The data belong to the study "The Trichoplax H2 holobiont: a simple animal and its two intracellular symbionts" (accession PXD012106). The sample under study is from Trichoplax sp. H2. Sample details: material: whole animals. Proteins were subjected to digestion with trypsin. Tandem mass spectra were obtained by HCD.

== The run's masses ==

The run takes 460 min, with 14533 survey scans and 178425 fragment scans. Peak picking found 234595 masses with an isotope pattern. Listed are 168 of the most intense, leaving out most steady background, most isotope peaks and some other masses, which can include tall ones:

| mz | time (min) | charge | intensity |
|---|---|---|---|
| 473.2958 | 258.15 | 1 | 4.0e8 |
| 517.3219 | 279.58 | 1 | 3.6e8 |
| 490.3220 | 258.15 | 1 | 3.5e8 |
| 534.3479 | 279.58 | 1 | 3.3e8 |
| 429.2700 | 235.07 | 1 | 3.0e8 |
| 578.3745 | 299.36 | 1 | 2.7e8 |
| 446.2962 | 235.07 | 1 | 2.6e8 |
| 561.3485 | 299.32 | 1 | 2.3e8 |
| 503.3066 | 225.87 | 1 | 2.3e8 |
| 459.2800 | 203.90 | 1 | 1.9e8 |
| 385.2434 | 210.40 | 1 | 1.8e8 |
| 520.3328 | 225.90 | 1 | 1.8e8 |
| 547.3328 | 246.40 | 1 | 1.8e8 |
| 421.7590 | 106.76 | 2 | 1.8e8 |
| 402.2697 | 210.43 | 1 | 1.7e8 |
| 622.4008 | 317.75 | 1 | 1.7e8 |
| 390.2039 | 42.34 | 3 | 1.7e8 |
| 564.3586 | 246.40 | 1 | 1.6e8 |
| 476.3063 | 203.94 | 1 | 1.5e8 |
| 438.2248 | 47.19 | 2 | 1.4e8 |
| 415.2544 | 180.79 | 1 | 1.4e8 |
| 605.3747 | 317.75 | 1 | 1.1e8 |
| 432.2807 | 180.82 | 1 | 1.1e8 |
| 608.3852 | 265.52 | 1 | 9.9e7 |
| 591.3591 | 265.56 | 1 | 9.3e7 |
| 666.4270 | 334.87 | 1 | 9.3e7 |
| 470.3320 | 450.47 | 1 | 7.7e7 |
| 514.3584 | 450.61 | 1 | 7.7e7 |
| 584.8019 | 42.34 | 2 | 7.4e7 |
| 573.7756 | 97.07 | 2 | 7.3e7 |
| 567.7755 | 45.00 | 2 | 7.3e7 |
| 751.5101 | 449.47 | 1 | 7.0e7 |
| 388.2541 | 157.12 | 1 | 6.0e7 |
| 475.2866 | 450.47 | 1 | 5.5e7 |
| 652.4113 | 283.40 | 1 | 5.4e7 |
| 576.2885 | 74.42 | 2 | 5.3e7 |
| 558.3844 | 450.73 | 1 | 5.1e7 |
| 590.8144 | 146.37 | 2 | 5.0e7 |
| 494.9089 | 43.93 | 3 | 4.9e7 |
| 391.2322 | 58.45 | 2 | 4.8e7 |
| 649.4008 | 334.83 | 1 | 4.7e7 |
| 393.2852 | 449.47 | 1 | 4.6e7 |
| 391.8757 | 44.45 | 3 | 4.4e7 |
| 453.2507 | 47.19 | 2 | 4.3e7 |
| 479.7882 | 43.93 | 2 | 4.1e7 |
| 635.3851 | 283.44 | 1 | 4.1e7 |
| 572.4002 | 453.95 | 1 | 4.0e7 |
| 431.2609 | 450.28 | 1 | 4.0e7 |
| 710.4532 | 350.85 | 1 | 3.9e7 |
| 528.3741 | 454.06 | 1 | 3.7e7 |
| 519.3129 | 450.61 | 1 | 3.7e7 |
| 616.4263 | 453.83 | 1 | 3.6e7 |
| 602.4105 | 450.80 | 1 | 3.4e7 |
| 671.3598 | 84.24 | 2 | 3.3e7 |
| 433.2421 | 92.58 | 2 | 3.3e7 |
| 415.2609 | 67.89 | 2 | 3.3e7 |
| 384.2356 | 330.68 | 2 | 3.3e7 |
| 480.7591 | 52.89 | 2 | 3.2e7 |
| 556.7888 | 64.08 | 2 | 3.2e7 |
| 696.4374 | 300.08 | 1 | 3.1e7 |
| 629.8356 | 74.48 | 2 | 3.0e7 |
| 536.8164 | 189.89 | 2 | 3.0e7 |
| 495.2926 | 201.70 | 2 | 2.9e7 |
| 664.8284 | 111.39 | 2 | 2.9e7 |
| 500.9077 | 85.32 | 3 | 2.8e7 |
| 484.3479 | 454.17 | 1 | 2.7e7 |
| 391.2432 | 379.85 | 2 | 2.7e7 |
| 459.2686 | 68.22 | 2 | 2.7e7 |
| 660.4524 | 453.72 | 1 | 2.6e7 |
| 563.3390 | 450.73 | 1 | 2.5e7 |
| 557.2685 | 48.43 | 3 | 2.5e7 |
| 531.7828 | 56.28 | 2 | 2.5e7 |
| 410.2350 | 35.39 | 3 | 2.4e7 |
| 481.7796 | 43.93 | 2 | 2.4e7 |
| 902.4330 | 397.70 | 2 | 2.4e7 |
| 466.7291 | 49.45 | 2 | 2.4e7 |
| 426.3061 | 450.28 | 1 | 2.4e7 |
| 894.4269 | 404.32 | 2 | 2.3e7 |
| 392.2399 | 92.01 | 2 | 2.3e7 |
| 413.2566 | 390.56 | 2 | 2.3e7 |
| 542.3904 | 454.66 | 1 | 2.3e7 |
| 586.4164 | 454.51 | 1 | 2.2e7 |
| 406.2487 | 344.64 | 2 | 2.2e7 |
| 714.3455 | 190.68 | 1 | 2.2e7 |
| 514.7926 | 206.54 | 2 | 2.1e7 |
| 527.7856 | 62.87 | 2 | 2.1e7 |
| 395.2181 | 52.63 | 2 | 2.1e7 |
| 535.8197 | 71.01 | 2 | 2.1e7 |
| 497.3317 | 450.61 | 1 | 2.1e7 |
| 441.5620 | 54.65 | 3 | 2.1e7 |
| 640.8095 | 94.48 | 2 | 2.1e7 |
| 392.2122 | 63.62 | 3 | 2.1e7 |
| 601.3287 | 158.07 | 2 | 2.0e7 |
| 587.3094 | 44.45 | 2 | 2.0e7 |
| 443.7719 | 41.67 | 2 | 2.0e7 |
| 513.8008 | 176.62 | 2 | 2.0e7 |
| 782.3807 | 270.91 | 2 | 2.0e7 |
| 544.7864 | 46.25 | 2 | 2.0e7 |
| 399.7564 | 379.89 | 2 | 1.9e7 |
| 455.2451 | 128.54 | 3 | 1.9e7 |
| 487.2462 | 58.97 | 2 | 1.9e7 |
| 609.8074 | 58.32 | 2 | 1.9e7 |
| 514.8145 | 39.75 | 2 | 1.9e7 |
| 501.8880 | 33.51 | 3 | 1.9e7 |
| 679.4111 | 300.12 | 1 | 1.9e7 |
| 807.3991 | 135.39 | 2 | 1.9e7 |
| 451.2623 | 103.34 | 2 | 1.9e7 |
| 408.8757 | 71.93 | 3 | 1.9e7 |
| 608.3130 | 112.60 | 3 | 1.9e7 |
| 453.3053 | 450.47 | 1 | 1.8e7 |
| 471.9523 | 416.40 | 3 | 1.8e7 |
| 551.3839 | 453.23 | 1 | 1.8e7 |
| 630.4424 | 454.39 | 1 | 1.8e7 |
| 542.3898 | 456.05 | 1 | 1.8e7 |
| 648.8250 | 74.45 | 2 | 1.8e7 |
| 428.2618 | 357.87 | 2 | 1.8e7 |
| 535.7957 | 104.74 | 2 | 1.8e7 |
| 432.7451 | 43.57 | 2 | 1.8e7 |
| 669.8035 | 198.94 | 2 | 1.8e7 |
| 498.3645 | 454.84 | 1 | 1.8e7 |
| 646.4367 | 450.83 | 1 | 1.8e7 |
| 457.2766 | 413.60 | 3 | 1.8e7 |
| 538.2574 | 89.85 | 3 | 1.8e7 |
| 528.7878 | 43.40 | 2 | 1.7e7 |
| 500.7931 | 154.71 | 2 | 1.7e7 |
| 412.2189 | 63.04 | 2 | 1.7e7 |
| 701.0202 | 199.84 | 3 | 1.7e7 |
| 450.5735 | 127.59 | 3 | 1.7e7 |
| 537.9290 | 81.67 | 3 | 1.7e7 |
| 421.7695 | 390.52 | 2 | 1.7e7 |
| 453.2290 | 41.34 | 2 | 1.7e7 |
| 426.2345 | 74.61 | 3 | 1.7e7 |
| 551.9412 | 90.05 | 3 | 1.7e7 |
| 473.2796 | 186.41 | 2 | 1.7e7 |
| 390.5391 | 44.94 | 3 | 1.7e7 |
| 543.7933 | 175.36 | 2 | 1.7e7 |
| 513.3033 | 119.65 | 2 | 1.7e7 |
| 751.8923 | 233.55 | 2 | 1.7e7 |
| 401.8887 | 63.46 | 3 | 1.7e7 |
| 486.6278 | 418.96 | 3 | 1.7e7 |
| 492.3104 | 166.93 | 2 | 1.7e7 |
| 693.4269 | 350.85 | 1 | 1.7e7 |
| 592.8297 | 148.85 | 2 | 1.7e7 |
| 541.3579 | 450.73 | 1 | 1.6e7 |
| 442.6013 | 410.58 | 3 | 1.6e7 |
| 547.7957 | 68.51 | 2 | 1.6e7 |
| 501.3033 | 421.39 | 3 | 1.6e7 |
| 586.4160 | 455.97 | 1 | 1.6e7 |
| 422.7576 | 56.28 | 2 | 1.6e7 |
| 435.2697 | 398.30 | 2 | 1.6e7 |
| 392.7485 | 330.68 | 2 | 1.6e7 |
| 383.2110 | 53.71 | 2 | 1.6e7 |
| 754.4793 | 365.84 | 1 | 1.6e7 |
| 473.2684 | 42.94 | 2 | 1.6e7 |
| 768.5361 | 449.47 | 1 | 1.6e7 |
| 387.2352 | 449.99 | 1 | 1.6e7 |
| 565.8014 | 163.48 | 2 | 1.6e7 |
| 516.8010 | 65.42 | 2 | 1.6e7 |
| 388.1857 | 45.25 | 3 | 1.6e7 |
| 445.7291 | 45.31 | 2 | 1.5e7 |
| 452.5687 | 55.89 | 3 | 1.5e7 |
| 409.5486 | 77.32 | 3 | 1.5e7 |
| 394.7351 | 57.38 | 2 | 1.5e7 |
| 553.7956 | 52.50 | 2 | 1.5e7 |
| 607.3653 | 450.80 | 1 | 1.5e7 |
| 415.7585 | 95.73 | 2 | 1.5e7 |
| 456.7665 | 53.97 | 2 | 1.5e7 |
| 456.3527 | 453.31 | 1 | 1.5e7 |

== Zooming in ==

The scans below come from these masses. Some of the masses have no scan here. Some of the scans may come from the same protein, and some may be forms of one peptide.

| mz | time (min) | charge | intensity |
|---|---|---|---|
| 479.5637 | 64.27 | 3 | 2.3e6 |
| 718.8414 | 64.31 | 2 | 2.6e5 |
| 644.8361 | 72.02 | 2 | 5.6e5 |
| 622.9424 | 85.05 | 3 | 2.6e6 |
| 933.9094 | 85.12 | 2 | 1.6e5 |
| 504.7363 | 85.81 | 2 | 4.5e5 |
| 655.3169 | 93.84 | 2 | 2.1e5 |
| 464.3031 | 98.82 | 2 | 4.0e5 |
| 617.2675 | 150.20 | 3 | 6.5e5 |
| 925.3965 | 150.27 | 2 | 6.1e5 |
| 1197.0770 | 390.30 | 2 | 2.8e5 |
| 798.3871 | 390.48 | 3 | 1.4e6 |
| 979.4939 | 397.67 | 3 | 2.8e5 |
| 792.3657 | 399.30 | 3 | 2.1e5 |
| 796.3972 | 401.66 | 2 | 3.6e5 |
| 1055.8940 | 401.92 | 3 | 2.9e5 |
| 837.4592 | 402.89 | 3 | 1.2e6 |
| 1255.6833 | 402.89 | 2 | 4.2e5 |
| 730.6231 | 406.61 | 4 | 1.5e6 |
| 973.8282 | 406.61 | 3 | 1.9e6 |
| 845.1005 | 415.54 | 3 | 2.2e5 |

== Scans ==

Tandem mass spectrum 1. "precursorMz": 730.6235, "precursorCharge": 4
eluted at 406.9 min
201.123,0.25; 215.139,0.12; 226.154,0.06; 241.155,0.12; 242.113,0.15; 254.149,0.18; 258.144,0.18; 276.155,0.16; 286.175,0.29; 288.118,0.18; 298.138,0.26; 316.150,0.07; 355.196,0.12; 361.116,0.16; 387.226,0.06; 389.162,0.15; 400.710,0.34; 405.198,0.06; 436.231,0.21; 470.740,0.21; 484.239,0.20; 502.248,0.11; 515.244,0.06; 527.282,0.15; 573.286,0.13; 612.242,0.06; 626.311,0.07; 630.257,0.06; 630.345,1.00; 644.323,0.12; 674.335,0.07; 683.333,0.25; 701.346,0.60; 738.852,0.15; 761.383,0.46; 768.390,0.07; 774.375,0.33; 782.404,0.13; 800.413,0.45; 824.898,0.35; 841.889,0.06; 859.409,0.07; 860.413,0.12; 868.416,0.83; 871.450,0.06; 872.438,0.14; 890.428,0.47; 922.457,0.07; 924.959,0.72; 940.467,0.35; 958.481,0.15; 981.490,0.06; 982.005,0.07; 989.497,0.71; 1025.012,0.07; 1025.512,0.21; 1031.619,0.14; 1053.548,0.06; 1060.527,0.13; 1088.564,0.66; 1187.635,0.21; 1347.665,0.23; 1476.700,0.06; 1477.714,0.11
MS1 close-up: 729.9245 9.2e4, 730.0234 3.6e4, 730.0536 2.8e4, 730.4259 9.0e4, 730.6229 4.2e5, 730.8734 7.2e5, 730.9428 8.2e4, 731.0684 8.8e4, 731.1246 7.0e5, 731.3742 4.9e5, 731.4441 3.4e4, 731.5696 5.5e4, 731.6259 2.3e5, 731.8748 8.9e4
Match: TAITDAAGVASLLSTAEC(cam)VVVEMPKEEK, very high, 99%
Explained peaks: 630.35 y5, 868.42 y15(2+), 924.96 y16(2+), 989.50 y8, 1088.56 y9, 701.35 b8, 890.43 y7, 761.38 y6, 800.41 b9, 940.47 b11-H2O, 824.90 y14(2+), 774.38 y13(2+), 286.18 b3, 683.33 b8-H2O, 201.12 int SL, 1347.67 y11, 1187.64 y10, 484.24 b5-H2O, 258.14 y2-H2O, 288.12 int TDA, 361.12 int AEC(cam), 276.16 y2, 738.85 y12(2+), 958.48 b11, 782.40 b9-H2O, 573.29 b6, 1060.53 y19(2+), 215.14 int IT, 355.20 int PKE, 644.32 b7, 502.25 b5, 674.34 y11(2+), 859.41 y15-H2O(2+), 626.31 b7-H2O, 1025.01 y18(2+), 405.20 y3, 226.15 int PK, 871.45 b10, 387.23 b4, 1053.55 b12-H2O, 981.49 y17(2+), 1476.70 y12

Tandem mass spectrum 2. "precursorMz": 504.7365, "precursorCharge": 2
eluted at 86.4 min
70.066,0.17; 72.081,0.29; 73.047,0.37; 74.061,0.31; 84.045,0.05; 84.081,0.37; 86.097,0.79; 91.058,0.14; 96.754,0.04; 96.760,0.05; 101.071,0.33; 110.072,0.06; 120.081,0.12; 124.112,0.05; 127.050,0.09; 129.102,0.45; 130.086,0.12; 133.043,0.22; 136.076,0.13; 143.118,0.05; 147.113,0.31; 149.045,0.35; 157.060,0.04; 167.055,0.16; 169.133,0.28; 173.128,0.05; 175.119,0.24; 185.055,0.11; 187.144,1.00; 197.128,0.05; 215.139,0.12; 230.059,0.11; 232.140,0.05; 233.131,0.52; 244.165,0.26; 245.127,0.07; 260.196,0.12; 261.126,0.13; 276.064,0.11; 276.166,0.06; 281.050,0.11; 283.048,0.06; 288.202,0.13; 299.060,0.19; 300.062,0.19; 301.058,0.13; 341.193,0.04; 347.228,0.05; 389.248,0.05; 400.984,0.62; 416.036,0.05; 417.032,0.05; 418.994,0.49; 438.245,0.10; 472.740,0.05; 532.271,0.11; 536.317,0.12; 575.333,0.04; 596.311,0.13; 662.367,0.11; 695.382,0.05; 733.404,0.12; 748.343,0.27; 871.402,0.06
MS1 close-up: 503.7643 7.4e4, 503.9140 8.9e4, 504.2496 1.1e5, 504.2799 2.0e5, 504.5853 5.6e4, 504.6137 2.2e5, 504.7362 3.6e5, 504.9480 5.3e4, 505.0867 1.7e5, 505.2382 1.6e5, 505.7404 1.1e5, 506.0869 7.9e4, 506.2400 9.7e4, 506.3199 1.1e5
Match: C(cam)DASLDSIK, very high, 99%
Explained peaks: 86.10 imm(L/I), 129.10 y1-H2O, 84.08 imm(K-NH3), 147.11 y1, 133.04 a1, 733.40 y7, 130.09 y1-NH3, 260.20 y2, 276.06 b2, 662.37 y6, 347.23 y3, 575.33 y5

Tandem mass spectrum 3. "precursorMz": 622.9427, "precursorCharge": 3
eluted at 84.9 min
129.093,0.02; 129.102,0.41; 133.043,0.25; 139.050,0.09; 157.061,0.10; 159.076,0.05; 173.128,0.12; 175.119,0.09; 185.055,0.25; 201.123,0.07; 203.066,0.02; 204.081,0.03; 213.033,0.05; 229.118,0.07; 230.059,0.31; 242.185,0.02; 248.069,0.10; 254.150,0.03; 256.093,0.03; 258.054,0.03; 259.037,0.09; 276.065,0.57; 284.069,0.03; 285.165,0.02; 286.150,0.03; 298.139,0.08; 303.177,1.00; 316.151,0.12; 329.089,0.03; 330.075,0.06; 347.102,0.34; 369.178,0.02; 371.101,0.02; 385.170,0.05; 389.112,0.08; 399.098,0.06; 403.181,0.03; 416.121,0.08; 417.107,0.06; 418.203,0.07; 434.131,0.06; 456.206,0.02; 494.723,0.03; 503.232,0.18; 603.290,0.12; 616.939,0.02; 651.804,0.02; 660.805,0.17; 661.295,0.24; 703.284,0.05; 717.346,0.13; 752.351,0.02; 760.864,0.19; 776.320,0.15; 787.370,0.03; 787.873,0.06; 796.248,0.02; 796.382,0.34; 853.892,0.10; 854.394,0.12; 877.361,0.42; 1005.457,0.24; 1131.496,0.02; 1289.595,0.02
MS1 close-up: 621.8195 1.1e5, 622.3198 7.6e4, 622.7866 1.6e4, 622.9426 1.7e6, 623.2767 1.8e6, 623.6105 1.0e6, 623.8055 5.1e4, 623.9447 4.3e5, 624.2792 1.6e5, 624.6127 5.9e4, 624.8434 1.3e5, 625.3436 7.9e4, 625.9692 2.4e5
Match: C(cam)DASLDSIKTDNEDQR, very high, 99%
Explained peaks: 303.18 y2, 276.07 b2, 877.36 y7, 347.10 b3, 796.38 y14(2+), 185.06 int DS-H2O, 133.04 a1, 1005.46 y8, 760.86 y13(2+), 503.23 y8(2+), 660.81 y11(2+), 776.32 y6, 717.35 y12(2+), 173.13 int SL-CO, 316.15 int SLD, 603.29 y10(2+), 854.39 y15(2+) 13C, 248.07 a2, 853.89 y15(2+), 175.12 y1, 416.12 b4-H2O, 298.14 int SLD-H2O, 201.12 int SL, 418.20 y3, 229.12 int LD, 787.87 y14-NH3(2+), 434.13 b4, 159.08 int AS, 286.15 y2-NH3, 787.37 y14-H2O(2+), 258.05 b2-H2O, 403.18 int SLDS, 494.72 y8-NH3(2+), 329.09 b3-H2O, 616.94 precursor-H2O(3+), 651.80 y11-H2O(2+), 203.07 int DS, 752.35 y13-NH3(2+), 242.19 int IK, 285.17 y2-H2O

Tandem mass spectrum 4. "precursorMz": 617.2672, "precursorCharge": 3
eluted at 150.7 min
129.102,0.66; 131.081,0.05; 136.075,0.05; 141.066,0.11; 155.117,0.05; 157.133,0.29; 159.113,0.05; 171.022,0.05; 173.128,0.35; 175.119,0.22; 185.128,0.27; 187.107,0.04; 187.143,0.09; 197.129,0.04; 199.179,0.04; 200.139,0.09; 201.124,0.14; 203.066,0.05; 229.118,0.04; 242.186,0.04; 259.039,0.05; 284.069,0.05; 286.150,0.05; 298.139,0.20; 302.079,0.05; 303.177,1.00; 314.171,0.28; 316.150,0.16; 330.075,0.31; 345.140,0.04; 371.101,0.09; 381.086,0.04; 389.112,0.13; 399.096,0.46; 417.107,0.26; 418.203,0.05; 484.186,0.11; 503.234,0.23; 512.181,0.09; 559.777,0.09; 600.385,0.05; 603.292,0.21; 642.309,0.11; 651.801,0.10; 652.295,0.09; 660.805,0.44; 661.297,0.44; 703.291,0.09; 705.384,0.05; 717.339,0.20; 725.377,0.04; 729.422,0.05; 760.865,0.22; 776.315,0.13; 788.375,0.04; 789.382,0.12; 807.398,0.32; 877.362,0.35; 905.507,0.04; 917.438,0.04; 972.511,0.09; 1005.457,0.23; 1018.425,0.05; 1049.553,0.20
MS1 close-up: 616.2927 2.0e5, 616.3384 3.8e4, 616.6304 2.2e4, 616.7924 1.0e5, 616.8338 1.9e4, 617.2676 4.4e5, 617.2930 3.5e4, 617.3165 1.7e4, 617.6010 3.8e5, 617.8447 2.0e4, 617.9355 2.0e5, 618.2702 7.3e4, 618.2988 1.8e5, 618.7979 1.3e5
Compared with scan 3, this peptide measures about 17.03 Da lighter. Recurring here: scan 3's y6, y7, y8, y8(2+), y10(2+), y11(2+), y12(2+) and y13(2+). Moved by the same mass: that scan's b2 to 259.04, b3 to 330.08, b4 to 417.11.
Match: C(pyrocam)DASLDSIKTDNEDQR, moderate, 75%; else another sequence or form, very low, 25%
Explained peaks: 303.18 y2, 399.10 b4-H2O, 661.30 y5, 660.81 y11(2+), 173.13 int SL-CO, 877.36 y7, 330.08 b3, 417.11 b4, 1005.46 y8, 503.23 y8(2+), 175.12 y1, 760.87 y13(2+), 603.29 y10(2+), 298.14 int SLD-H2O, 717.34 y12(2+), 316.15 int SLD, 201.12 int SL, 776.32 y6, 389.11 a4, 651.80 y11-H2O(2+), 559.78 y9(2+), 652.30 y11-NH3(2+), 512.18 b5-H2O, 418.20 y3, 259.04 b2, 286.15 y2-NH3, 203.07 int DS, 302.08 a3, 242.19 int IK, 229.12 int LD

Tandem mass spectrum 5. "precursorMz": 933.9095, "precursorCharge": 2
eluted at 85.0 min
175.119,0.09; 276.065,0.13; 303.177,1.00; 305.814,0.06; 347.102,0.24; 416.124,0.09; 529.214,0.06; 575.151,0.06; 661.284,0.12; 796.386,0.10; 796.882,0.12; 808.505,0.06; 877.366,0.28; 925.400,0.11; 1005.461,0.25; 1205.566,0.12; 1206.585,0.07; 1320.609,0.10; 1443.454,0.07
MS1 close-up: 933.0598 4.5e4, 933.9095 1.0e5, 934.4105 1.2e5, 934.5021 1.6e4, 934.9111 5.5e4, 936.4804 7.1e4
Same neutral mass as scan 3, at another charge and at about the same time. Recurring here: that scan's b2, b3, y1, y2, y7, y8 and y14(2+).
Match: C(cam)DASLDSIKTDNEDQR, very high, 99%
Explained peaks: 303.18 y2, 877.37 y7, 1005.46 y8, 347.10 b3, 276.07 b2, 796.88 y14(2+) 13C, 661.28 y5, 1205.57 y10, 925.40 precursor-NH3(2+), 796.39 y14(2+), 1320.61 y11, 416.12 b4-H2O, 175.12 y1

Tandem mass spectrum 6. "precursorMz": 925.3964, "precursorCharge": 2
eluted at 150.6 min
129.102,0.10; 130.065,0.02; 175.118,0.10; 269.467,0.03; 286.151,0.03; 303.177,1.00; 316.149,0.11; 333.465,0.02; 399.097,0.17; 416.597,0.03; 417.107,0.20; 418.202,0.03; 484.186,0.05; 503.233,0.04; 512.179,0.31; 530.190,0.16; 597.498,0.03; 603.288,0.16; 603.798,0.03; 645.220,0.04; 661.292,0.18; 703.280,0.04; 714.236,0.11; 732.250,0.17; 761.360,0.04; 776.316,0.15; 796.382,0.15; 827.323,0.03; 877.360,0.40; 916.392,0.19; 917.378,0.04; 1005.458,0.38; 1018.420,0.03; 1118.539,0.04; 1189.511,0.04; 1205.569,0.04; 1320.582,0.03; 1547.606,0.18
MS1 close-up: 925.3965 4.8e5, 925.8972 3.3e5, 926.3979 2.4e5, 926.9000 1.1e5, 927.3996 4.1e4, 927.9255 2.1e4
Compared with scan 5, the neutral mass is about 17.03 Da lighter. The peaks in common include scan 5's y1, y2, y5, y7, y8, y10, y11 and y14(2+).
Match: C(pyrocam)DASLDSIKTDNEDQR, moderate, 75%; else another sequence or form, very low, 25%
Explained peaks: 303.18 y2, 877.36 y7, 1005.46 y8, 512.18 b5-H2O, 417.11 b4, 916.39 precursor-H2O(2+), 661.29 y5, 1547.61 b14, 399.10 b4-H2O, 732.25 b7, 530.19 b5, 603.29 y10(2+), 796.38 y14(2+), 776.32 y6, 714.24 b7-H2O, 316.15 int SLD, 175.12 y1, 503.23 y8(2+), 1189.51 b11, 645.22 b6, 1205.57 y10, 1118.54 y9, 1320.58 y11, 286.15 y2-NH3, 418.20 y3, 827.32 b8-H2O

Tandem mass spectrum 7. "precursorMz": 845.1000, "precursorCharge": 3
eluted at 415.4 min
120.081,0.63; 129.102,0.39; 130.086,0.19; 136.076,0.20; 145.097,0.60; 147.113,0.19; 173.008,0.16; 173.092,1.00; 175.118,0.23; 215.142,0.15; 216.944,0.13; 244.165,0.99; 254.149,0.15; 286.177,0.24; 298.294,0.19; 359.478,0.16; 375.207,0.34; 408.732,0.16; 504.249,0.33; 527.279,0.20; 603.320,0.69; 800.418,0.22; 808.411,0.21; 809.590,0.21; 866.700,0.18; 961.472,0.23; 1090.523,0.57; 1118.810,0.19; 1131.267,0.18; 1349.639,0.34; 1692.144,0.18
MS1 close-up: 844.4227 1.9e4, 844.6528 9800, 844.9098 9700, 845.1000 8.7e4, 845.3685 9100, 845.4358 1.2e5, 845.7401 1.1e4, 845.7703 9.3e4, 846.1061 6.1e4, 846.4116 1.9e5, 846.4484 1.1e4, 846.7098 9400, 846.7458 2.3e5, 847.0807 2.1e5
Compared with scan 1, the neutral mass is about 386.19 Da lighter. Shared peaks include that scan's b3 and b9. Moved by the same mass: that scan's y5 to 244.17 (y2 here), y7 to 504.25 (y4 here), y8 to 603.32 (y5 here), y11 to 961.47 (y8 here), y12 to 1090.52 (y9 here).
Match: TAITDAAGVASLLSTAEC(cam)VVVEMPK, high, 90%
Explained peaks: 173.09 b2, 244.17 y2, 603.32 y5, 145.10 a2, 1090.52 y9, 129.10 y1-H2O, 375.21 y3, 1349.64 y12, 504.25 y4, 286.18 b3, 961.47 y8, 800.42 b9, 130.09 y1-NH3, 147.11 y1

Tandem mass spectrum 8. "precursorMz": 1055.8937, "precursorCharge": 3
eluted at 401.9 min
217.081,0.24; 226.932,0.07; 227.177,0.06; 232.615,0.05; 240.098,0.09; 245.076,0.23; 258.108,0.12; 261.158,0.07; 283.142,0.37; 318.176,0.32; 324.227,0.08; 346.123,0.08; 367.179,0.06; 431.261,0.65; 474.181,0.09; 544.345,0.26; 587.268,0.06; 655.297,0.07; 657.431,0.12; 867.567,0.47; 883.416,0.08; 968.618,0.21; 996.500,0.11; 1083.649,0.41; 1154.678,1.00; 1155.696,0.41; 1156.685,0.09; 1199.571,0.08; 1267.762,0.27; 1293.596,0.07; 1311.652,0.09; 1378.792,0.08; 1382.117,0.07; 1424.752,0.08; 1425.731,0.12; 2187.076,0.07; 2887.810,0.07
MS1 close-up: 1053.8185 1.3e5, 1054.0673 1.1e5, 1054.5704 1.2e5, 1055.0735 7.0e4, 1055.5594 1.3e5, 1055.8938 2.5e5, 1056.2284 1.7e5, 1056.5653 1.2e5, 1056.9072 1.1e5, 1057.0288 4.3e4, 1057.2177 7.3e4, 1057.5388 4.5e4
Match: FYESKVELDSLLTDEQIADTPILILGNK at M+1, very high, 99%
Explained peaks: 1154.68 y11, 431.26 y4, 867.57 y8, 1083.65 y10, 283.14 a2, 318.18 y3, 1267.76 y12, 544.35 y5, 217.08 int ES, 245.08 int DE, 968.62 y9, 657.43 y6, 258.11 int EQ, 996.50 b8, 1311.65 b11, 240.10 int EQ-H2O, 474.18 int TDEQ, 324.23 int PIL, 1424.75 b12, 883.42 b7, 1378.79 y13-NH3, 346.12 int TDE, 655.30 b5, 261.16 y2, 227.18 int LL

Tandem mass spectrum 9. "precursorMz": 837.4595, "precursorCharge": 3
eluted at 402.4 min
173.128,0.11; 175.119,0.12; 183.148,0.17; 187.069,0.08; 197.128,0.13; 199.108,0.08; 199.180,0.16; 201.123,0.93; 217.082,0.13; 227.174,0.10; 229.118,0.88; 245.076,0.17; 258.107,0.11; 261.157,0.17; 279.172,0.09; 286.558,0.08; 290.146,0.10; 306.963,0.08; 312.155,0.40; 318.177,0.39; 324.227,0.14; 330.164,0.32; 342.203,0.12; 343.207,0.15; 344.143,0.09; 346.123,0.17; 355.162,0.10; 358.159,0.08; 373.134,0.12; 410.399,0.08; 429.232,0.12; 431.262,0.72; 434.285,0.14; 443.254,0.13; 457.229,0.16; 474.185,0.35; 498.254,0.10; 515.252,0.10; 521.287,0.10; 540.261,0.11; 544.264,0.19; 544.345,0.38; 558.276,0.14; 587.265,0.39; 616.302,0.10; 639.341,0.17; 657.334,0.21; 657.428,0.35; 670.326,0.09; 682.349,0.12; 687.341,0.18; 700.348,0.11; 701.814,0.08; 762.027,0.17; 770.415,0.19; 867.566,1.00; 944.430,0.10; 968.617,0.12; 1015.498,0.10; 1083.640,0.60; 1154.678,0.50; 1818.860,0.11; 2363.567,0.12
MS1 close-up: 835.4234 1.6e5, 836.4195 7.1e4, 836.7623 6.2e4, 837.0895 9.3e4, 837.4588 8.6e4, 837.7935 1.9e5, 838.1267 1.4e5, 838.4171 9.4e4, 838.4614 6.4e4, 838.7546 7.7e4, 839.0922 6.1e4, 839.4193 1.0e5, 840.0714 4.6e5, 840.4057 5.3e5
Match: VELDSLLTDEQIADTPILILGNK, very high, 99%
Explained peaks: 867.57 y8, 201.12 a2, 229.12 b2, 431.26 y4, 1083.64 y10, 1154.68 y11, 312.16 int LTD-H2O, 318.18 y3, 544.35 y5, 474.19 int TDEQ, 657.43 y6, 330.16 int LTD, 544.26 b5, 261.16 y2, 245.08 int DE, 346.12 int TDE, 639.34 b6-H2O, 457.23 b4, 199.18 int LL-CO, 434.29 y8(2+), 324.23 int PIL, 217.08 int TD, 429.23 a4, 342.20 b3, 968.62 y9, 373.13 int DEQ, 258.11 int EQ, 227.17 int LL, 187.07 int AD, 358.16 int ELD, 199.11 int TP

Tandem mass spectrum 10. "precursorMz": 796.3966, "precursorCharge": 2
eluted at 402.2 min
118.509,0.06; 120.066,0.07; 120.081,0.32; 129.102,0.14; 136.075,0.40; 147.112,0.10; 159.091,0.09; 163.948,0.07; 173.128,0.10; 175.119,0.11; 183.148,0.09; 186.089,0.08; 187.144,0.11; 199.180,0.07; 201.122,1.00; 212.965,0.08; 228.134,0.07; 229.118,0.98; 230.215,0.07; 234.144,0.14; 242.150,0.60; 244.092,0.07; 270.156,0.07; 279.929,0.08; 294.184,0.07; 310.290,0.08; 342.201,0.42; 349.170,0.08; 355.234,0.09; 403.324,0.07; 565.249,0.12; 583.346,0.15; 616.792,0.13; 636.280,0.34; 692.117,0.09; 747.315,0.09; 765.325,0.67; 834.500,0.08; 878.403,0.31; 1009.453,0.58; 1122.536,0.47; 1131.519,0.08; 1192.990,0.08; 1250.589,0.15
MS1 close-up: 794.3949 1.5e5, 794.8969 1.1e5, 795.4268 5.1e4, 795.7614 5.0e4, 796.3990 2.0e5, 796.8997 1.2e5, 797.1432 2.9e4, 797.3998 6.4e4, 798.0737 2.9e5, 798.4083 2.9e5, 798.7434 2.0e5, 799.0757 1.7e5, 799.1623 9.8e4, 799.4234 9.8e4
Match: VEISNGAKDLESDSK, moderate, 65%; else another sequence or form, very low, 35%
Explained peaks: 201.12 a2, 229.12 b2, 342.20 b3, 1250.59 y12, 129.10 y1-H2O, 234.14 y2, 616.79 y12-H2O(2+), 565.25 y5, 147.11 y1, 349.17 y3

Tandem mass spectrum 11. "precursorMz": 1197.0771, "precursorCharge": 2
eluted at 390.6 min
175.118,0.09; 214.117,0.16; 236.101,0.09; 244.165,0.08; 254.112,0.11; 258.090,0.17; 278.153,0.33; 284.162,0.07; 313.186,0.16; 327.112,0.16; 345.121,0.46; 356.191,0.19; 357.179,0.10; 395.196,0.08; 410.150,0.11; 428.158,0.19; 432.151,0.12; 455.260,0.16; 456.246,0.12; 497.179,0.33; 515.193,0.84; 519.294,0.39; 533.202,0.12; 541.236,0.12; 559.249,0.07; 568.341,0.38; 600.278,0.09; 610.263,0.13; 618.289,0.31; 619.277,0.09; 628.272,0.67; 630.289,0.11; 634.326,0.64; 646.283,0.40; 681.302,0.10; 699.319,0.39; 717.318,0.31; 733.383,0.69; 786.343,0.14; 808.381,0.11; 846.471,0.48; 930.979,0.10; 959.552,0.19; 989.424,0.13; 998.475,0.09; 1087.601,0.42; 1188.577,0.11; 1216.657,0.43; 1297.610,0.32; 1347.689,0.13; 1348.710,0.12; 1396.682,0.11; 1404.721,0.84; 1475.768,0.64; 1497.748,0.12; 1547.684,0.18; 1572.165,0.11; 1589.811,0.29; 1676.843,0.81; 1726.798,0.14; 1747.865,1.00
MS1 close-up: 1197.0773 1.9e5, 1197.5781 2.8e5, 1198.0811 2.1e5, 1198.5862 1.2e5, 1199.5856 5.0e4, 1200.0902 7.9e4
Match: SPC(cam)STIASNAGMEGAIIVDQIMK, very high, 99%
Explained peaks: 1747.87 y17, 515.19 b5-H2O, 1404.72 y13, 1676.84 y16, 733.38 y6, 628.27 b6-H2O, 1475.77 y14, 634.33 y5, 846.47 y7, 345.12 b3, 1216.66 y11, 1087.60 y10, 646.28 b6, 519.29 y4, 699.32 b7-H2O, 278.15 y2, 618.29 a6, 717.32 b7, 1589.81 y15, 959.55 y8, 1547.68 b16, 258.09 int PC(cam), 327.11 b3-H2O, 786.34 b8-H2O, 1347.69 y12, 989.42 b10, 432.15 b4, 456.25 int IVDQ, 533.20 b5, 1188.58 precursor-NH3(2+), 630.29 int PC(cam)STIA, 357.18 int DQI, 930.98 y18(2+), 559.25 int PC(cam)STI

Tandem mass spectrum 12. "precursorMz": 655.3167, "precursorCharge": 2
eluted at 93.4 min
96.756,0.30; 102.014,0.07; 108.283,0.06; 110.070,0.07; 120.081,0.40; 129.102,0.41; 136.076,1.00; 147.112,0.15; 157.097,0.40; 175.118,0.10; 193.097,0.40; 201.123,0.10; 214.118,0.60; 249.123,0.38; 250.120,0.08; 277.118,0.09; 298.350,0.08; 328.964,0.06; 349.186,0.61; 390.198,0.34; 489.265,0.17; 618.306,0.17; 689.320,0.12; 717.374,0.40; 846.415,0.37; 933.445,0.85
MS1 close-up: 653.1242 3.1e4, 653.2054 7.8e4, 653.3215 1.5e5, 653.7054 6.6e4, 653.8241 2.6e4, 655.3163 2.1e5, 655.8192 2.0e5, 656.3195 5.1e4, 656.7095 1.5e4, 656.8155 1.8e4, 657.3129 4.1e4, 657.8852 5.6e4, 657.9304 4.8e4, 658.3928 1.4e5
Match: VGGYSEVEVNEK, very high, 99%
Explained peaks: 136.08 imm(Y), 933.45 y8, 214.12 b3, 129.10 a2, 717.37 y6, 157.10 b2, 846.42 y7, 390.20 y3, 489.27 y4, 618.31 y5, 147.11 y1

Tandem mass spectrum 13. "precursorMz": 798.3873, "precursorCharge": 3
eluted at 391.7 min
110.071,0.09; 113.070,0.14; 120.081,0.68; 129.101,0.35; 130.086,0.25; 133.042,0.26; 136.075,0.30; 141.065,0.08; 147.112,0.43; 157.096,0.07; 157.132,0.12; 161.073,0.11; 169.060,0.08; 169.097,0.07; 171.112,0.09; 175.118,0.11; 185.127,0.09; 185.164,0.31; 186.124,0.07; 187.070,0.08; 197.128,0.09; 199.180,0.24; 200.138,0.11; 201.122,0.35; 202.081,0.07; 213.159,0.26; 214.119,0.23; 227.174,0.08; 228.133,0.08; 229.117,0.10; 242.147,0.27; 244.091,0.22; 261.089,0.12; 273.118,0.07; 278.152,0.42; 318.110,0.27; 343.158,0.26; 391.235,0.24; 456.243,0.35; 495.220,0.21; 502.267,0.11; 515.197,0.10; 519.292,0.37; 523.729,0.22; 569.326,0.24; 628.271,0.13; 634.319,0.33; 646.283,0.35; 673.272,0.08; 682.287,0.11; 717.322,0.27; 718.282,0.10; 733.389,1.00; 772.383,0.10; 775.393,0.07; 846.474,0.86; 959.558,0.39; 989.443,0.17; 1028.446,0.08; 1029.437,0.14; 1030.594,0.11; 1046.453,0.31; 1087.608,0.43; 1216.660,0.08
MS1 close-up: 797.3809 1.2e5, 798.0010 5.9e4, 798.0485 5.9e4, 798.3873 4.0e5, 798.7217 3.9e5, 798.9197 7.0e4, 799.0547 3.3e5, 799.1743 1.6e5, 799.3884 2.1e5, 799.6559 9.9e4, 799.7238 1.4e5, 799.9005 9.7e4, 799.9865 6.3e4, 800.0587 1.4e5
The same neutral mass as scan 11, at another charge. The peaks in common include scan 11's y2, y4, y5, y6, y7, y8, y10 and y11.
Match: SPC(cam)STIASNAGMEGAIIVDQIMK, very high, 99%
Explained peaks: 733.39 y6, 846.47 y7, 1087.61 y10, 147.11 y1, 278.15 y2, 959.56 y8, 519.29 y4, 129.10 y1-H2O, 646.28 b6, 456.24 int IVDQ, 634.32 y5, 185.16 int IV-CO, 1046.45 b11, 717.32 b7, 242.15 int QI, 318.11 int GME, 343.16 int VDQ, 213.16 int IV, 133.04 imm(C(cam)), 130.09 y1-NH3, 391.24 y3, 199.18 int II-CO, 244.09 int DQ, 989.44 b10, 1029.44 b11-NH3, 628.27 b6-H2O, 261.09 int ME, 157.13 int IA-CO, 502.27 y4-NH3, 1030.59 y9, 515.20 b5-H2O, 185.13 int IA, 1028.45 b11-H2O, 227.17 int II, 187.07 int EG, 1216.66 y11, 169.06 int EG-H2O, 202.08 int SN, 273.12 int ASN, 157.10 a2

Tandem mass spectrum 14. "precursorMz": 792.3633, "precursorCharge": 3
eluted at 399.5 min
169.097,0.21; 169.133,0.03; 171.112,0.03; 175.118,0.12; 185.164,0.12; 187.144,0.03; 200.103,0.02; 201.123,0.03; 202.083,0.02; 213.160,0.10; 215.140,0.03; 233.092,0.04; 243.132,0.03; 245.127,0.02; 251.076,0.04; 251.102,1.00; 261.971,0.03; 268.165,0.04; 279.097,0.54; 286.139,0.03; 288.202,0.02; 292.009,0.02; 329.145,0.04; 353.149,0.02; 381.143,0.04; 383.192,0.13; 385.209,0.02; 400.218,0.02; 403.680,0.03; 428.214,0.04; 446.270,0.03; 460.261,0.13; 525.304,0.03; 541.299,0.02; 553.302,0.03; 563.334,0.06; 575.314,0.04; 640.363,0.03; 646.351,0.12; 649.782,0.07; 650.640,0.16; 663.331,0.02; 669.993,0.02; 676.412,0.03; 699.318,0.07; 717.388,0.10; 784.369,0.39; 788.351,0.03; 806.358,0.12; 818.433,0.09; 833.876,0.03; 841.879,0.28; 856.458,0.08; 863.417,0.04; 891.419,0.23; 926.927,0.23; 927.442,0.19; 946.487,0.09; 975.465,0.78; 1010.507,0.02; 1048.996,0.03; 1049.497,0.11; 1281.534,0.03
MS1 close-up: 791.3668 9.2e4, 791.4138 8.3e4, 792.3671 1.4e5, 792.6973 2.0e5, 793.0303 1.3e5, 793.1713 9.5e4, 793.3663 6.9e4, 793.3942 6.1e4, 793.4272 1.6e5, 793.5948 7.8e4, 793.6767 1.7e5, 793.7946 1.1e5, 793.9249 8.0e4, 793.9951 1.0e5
Match: DYFPAVDGIVFMVDAC(cam)DRER, very high, 99%
Explained peaks: 251.10 a2, 975.47 y17(2+), 279.10 b2, 784.37 y13(2+), 841.88 y14(2+), 926.93 y16(2+), 891.42 y15(2+), 169.10 int PA, 650.64 y17(3+), 460.26 y3, 383.19 int PAVD, 175.12 y1, 806.36 y6, 185.16 int IV-CO, 213.16 int IV, 649.78 y10(2+), 699.32 y11(2+), 268.17 int PAV, 1049.00 y18(2+), 286.14 int AVD, 403.68 y6(2+), 171.11 int AV, 1281.53 y10-NH3, 788.35 y6-H2O, 245.13 int FP, 385.21 int VDGI

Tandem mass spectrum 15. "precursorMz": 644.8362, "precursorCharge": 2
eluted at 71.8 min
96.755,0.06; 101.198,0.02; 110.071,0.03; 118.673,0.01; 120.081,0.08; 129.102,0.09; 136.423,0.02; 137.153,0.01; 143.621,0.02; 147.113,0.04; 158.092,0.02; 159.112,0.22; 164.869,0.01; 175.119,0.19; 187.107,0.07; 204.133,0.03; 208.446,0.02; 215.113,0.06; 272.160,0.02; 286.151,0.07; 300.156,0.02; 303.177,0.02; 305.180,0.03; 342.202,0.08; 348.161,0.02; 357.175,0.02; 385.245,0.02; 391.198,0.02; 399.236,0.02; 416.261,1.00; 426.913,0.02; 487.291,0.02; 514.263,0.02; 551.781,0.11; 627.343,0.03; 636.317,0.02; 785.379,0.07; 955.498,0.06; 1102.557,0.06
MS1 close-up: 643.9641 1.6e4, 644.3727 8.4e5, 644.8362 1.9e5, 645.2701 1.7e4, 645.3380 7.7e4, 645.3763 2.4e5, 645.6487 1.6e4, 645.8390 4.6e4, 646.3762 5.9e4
Match: SVFGLHNQTTGK, very high, 99%
Explained peaks: 159.11 a2, 551.78 y10(2+), 129.10 y1-H2O, 120.08 imm(F), 187.11 b2, 785.38 y7, 1102.56 y10, 955.50 y9, 147.11 y1, 110.07 imm(H), 204.13 y2, 305.18 y3, 391.20 b4, 636.32 precursor-NH3(2+)

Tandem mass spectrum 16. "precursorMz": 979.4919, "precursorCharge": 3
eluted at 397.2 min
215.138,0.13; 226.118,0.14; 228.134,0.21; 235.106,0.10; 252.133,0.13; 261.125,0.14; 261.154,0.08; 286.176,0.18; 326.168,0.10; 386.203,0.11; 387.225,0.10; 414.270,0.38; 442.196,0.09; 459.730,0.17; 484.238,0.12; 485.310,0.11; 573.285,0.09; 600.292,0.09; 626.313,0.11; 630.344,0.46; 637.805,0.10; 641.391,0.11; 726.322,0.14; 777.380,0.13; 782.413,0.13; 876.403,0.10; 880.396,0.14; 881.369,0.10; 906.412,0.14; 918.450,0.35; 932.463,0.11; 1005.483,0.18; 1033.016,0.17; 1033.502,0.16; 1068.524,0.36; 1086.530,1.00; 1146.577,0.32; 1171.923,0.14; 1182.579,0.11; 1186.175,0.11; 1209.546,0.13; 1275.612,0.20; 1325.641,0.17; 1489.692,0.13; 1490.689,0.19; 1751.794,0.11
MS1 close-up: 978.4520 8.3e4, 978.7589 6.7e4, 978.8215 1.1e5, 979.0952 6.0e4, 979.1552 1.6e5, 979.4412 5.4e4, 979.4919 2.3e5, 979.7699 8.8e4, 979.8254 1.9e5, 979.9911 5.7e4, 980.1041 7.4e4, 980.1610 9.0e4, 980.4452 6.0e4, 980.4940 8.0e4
Match: TAITDAAGVASLLSTAEC(cam)VVVEM(ox)PKEEK at M+1, high, 90%
Explained peaks: 1086.53 y9-H2O, 630.34 y5, 1068.52 y19(2+), 1146.58 y21(2+), 228.13 int AGV, 286.18 b3, 1005.48 y8, 1033.02 y18(2+), 1325.64 y25(2+), 906.41 y7, 215.14 int IT, 782.41 b9-H2O, 777.38 y6, 484.24 b5-H2O, 626.31 b7-H2O, 1751.79 y15, 876.40 y15(2+), 387.23 b4, 573.29 b6

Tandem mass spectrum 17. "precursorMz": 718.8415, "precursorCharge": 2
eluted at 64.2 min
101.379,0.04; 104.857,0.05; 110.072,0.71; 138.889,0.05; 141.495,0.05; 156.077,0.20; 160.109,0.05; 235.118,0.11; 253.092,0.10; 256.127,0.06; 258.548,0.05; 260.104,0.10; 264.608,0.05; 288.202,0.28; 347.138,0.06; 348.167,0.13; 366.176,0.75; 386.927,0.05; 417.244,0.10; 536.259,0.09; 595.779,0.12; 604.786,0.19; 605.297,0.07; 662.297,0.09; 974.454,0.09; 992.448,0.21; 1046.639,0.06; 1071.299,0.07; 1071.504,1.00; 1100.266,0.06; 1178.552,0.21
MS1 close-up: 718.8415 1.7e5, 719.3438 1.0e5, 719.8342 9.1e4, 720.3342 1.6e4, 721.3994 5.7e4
Match: IDHPNAAGEDEIR, very high, 99%
Explained peaks: 1071.50 y10, 366.18 b3, 110.07 imm(H), 288.20 y2, 604.79 y11(2+), 348.17 b3-H2O, 595.78 y11-H2O(2+), 235.12 int HP, 253.09 int DH, 417.24 y3, 536.26 y10(2+), 662.30 y12(2+), 974.45 y9

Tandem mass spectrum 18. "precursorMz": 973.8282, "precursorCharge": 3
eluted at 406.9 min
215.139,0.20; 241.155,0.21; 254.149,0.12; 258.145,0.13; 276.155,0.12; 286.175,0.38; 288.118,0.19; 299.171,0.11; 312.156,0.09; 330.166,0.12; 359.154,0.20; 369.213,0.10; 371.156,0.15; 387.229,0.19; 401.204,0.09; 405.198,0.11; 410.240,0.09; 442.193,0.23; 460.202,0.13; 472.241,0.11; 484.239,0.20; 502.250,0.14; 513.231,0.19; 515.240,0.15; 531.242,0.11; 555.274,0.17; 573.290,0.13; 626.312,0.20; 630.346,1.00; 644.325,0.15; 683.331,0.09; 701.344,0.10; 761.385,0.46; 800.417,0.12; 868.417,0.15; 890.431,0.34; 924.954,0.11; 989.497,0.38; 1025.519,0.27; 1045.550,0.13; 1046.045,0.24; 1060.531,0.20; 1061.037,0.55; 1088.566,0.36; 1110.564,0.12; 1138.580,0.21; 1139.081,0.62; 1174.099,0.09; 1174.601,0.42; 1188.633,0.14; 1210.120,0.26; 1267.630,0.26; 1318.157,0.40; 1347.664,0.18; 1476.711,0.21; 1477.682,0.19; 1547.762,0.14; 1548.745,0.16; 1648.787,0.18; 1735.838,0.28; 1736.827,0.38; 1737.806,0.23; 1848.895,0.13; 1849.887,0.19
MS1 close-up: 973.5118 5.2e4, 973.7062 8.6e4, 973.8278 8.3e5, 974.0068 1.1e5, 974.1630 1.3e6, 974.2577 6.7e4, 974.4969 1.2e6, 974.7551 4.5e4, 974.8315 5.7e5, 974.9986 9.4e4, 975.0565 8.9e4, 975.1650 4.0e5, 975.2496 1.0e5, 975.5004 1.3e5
Same neutral mass as scan 1, at another charge and at about the same time. Recurring here: scan 1's y7, y8, y9, y11, y12, y15(2+), y16(2+) and y19(2+).
Match: TAITDAAGVASLLSTAEC(cam)VVVEMPKEEK, very high, 99%
Explained peaks: 630.35 y5, 761.39 y6, 1736.83 y15 13C, 989.50 y8, 286.18 b3, 1088.57 y9, 890.43 y7, 1735.84 y15, 1476.71 y12, 1138.58 y21(2+), 215.14 int IT, 1060.53 y19(2+), 626.31 b7-H2O, 484.24 b5-H2O, 359.15 int TDAA, 288.12 int TDA, 1849.89 y16 13C, 387.23 b4, 1347.66 y11, 1648.79 y14, 555.27 b6-H2O, 644.33 b7, 868.42 y15(2+), 502.25 b5, 1547.76 y13, 1848.90 y16, 573.29 b6, 258.15 y2-H2O, 330.17 int ITD, 276.16 y2, 800.42 b9, 299.17 int AAGV, 405.20 y3, 924.95 y16(2+), 369.21 b4-H2O, 701.34 b8, 1174.10 y22(2+), 683.33 b8-H2O, 312.16 int ITD-H2O, 401.20 int AITD

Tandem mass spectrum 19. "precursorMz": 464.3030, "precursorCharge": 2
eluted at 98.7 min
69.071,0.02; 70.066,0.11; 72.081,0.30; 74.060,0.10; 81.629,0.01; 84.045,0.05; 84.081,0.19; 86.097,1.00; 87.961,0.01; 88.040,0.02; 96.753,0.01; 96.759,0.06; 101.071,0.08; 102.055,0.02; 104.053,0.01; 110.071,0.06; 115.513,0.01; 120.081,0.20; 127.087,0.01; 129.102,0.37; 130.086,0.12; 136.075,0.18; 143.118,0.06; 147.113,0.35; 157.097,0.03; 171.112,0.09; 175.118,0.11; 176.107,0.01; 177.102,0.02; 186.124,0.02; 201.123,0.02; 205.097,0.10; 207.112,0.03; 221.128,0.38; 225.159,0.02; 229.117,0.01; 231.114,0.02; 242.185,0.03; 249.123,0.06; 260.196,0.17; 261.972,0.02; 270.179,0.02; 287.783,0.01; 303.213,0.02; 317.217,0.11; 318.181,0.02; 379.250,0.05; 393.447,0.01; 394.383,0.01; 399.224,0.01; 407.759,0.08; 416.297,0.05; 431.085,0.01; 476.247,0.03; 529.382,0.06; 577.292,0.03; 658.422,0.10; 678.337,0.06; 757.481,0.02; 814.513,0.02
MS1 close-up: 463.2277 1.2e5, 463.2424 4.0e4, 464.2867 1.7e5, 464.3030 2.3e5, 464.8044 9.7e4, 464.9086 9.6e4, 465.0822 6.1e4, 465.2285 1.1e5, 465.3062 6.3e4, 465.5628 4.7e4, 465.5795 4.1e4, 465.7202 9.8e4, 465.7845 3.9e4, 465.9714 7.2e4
Match: IGVEIIRK, very high, 99%
Explained peaks: 86.10 imm(L/I), 129.10 y1-H2O, 147.11 y1, 72.08 imm(V), 84.08 imm(K-NH3), 130.09 y1-NH3, 658.42 y5, 171.11 b2, 407.76 y7(2+), 529.38 y4, 143.12 a2, 379.25 y6(2+), 84.05 imm(E-H2O), 416.30 y3, 242.19 a3, 157.10 int GV, 814.51 y7, 201.12 int VE-CO, 303.21 y2, 757.48 y6, 270.18 b3, 102.06 imm(E), 229.12 int VE, 399.22 b4

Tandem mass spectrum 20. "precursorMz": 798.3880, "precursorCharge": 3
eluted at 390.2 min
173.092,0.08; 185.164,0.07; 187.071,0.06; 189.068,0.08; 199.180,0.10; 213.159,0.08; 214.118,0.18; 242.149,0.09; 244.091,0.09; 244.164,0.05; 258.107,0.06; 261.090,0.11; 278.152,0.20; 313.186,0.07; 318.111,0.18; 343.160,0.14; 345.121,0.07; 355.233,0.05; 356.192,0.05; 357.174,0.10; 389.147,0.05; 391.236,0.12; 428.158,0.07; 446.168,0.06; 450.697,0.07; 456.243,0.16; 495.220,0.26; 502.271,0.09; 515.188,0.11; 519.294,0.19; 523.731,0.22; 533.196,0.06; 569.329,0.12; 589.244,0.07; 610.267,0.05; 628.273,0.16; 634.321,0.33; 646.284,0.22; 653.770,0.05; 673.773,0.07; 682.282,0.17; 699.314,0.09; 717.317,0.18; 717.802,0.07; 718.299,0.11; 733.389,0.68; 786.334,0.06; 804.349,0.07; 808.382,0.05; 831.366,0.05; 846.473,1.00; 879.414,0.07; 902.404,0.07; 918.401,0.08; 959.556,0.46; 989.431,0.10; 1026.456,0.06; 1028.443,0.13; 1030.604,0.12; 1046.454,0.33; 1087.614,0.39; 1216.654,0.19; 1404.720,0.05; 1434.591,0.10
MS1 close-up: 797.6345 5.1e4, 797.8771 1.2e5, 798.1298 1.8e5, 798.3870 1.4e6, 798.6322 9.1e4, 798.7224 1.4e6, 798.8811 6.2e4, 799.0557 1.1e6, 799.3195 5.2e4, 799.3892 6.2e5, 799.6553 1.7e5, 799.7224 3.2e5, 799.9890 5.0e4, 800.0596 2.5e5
The same precursor as scan 13, but 2 min earlier. Shared peaks include that scan's y3, y4, y5, y6, y7, y8, y10 and y11.
Match: SPC(cam)STIASNAGMEGAIIVDQIMK, high, 95%
Explained peaks: 846.47 y7, 733.39 y6, 959.56 y8, 1087.61 y10, 634.32 y5, 1046.45 b11, 646.28 b6, 278.15 y2, 519.29 y4, 1216.65 y11, 318.11 int GME, 717.32 b7, 456.24 int IVDQ, 628.27 b6-H2O, 343.16 int VDQ, 1028.44 b11-H2O, 391.24 y3, 261.09 int ME, 515.19 b5-H2O, 989.43 b10, 357.17 int DQI, 1434.59 b15, 242.15 int QI, 244.09 int DQ, 502.27 y4-NH3, 699.31 b7-H2O, 189.07 int GM, 918.40 b9, 213.16 int IV, 185.16 int IV-CO, 345.12 b3, 804.35 b8, 446.17 int PC(cam)ST, 187.07 int EG, 533.20 b5, 258.11 int EGA, 355.23 int GAII, 1404.72 y13, 389.15 int AGME

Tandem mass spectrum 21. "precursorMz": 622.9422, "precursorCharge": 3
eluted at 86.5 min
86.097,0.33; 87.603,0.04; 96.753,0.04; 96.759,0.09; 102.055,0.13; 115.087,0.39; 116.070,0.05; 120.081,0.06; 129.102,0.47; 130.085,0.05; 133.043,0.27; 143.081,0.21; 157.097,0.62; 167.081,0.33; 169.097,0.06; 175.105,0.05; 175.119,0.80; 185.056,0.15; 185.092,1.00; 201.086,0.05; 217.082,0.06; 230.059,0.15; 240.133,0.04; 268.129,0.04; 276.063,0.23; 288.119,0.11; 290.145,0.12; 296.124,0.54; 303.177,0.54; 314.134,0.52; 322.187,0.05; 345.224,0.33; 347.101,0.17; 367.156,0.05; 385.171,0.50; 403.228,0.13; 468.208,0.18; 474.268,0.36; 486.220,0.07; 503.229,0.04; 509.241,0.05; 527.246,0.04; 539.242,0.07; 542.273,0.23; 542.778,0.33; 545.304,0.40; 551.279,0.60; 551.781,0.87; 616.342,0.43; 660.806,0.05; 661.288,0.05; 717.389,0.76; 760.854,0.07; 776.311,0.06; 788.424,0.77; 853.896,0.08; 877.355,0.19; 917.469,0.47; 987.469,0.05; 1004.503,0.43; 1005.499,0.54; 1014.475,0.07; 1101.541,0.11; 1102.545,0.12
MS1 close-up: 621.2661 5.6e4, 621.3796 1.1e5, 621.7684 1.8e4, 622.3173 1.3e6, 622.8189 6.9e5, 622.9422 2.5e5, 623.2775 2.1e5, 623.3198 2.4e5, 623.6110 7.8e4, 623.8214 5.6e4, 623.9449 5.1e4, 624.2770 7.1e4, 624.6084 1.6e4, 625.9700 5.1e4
The same neutral mass as scan 5, in a different charge state. Shared peaks include that scan's b2, b3, y1, y2, y5 and y7.
Match: C(cam)DASLDSIKTDNEDQR, very high, 99%
Explained peaks: 175.12 y1, 303.18 y2, 86.10 imm(L/I), 133.04 a1, 276.06 b2, 877.36 y7, 347.10 b3, 102.06 imm(E), 853.90 y15(2+), 760.85 y13(2+), 776.31 y6, 661.29 y5, 987.47 y8-H2O, 660.81 y11(2+), 503.23 y8(2+)
Probably co-isolated: AAPSEATAAAIDR (2+, m/z 622.32): 143.08 b2, 240.13 b3, 290.15 y2, 403.23 y3, 474.27 y4, 527.25 b6, 545.30 y5, 616.34 y6, 717.39 y7, 788.42 y8, 917.47 y9, 1004.50 y10

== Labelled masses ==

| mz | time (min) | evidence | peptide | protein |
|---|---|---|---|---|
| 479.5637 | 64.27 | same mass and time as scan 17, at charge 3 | IDHPNAAGEDEIR | small monomeric GTPase (B3RI97) |
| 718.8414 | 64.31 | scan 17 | IDHPNAAGEDEIR | small monomeric GTPase (B3RI97) |
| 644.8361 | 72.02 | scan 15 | SVFGLHNQTTGK | small monomeric GTPase (B3RI97) |
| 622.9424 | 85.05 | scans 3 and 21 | C(cam)DASLDSIKTDNEDQR | Heat shock protein 60 (B3RR11) |
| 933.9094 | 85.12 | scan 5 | C(cam)DASLDSIKTDNEDQR | Heat shock protein 60 (B3RR11) |
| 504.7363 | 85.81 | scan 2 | C(cam)DASLDSIK | Heat shock protein 60 (B3RR11) |
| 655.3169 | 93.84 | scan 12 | VGGYSEVEVNEK | Heat shock protein 60 (B3RR11) |
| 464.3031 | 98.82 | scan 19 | IGVEIIRK | Heat shock protein 60 (B3RR11) |
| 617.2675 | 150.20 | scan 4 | C(pyrocam)DASLDSIKTDNEDQR (uncertain) | Heat shock protein 60 (B3RR11), if the peptide is right |
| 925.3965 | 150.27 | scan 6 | C(pyrocam)DASLDSIKTDNEDQR (uncertain) | Heat shock protein 60 (B3RR11), if the peptide is right |
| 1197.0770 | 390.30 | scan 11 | SPC(cam)STIASNAGMEGAIIVDQIMK | Heat shock protein 60 (B3RR11) |
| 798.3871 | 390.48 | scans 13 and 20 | SPC(cam)STIASNAGMEGAIIVDQIMK | Heat shock protein 60 (B3RR11) |
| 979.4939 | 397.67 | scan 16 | TAITDAAGVASLLSTAEC(cam)VVVEM(ox)PKEEK at M+1 | Heat shock protein 60 (B3RR11) |
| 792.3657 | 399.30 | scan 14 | DYFPAVDGIVFMVDAC(cam)DRER | small monomeric GTPase (B3RI97) |
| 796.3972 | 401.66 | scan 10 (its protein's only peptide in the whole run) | VEISNGAKDLESDSK (uncertain) | Amino acid transporter transmembrane domain-containing protein (B3RN24), if the peptide is right (rests on one peptide) |
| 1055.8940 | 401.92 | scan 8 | FYESKVELDSLLTDEQIADTPILILGNK at M+1 | small monomeric GTPase (B3RI97) |
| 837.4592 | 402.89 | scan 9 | VELDSLLTDEQIADTPILILGNK | small monomeric GTPase (B3RI97) |
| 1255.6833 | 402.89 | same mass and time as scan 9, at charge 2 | VELDSLLTDEQIADTPILILGNK | small monomeric GTPase (B3RI97) |
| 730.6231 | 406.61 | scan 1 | TAITDAAGVASLLSTAEC(cam)VVVEMPKEEK | Heat shock protein 60 (B3RR11) |
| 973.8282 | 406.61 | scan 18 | TAITDAAGVASLLSTAEC(cam)VVVEMPKEEK | Heat shock protein 60 (B3RR11) |
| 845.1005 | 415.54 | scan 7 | TAITDAAGVASLLSTAEC(cam)VVVEMPK | Heat shock protein 60 (B3RR11) |

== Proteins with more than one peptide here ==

- Scans 1, 2, 3, 5, 7, 11, 12, 13, 16, 18, 19, 20 and 21: 7 peptides of Heat shock protein 60 (TRIADDRAFT_54071, B3RR11, Trichoplax adhaerens). These scans cover residues 407-418, 448-471, 475-497 and 528-555 of its 578 residues. Scans 4 and 6 may belong here too.
- Scans 8, 9, 14, 15 and 17: 5 peptides of small monomeric GTPase (TRIADDRAFT_63191, B3RI97, Trichoplax adhaerens). These scans cover residues 83-155 of its 193 residues.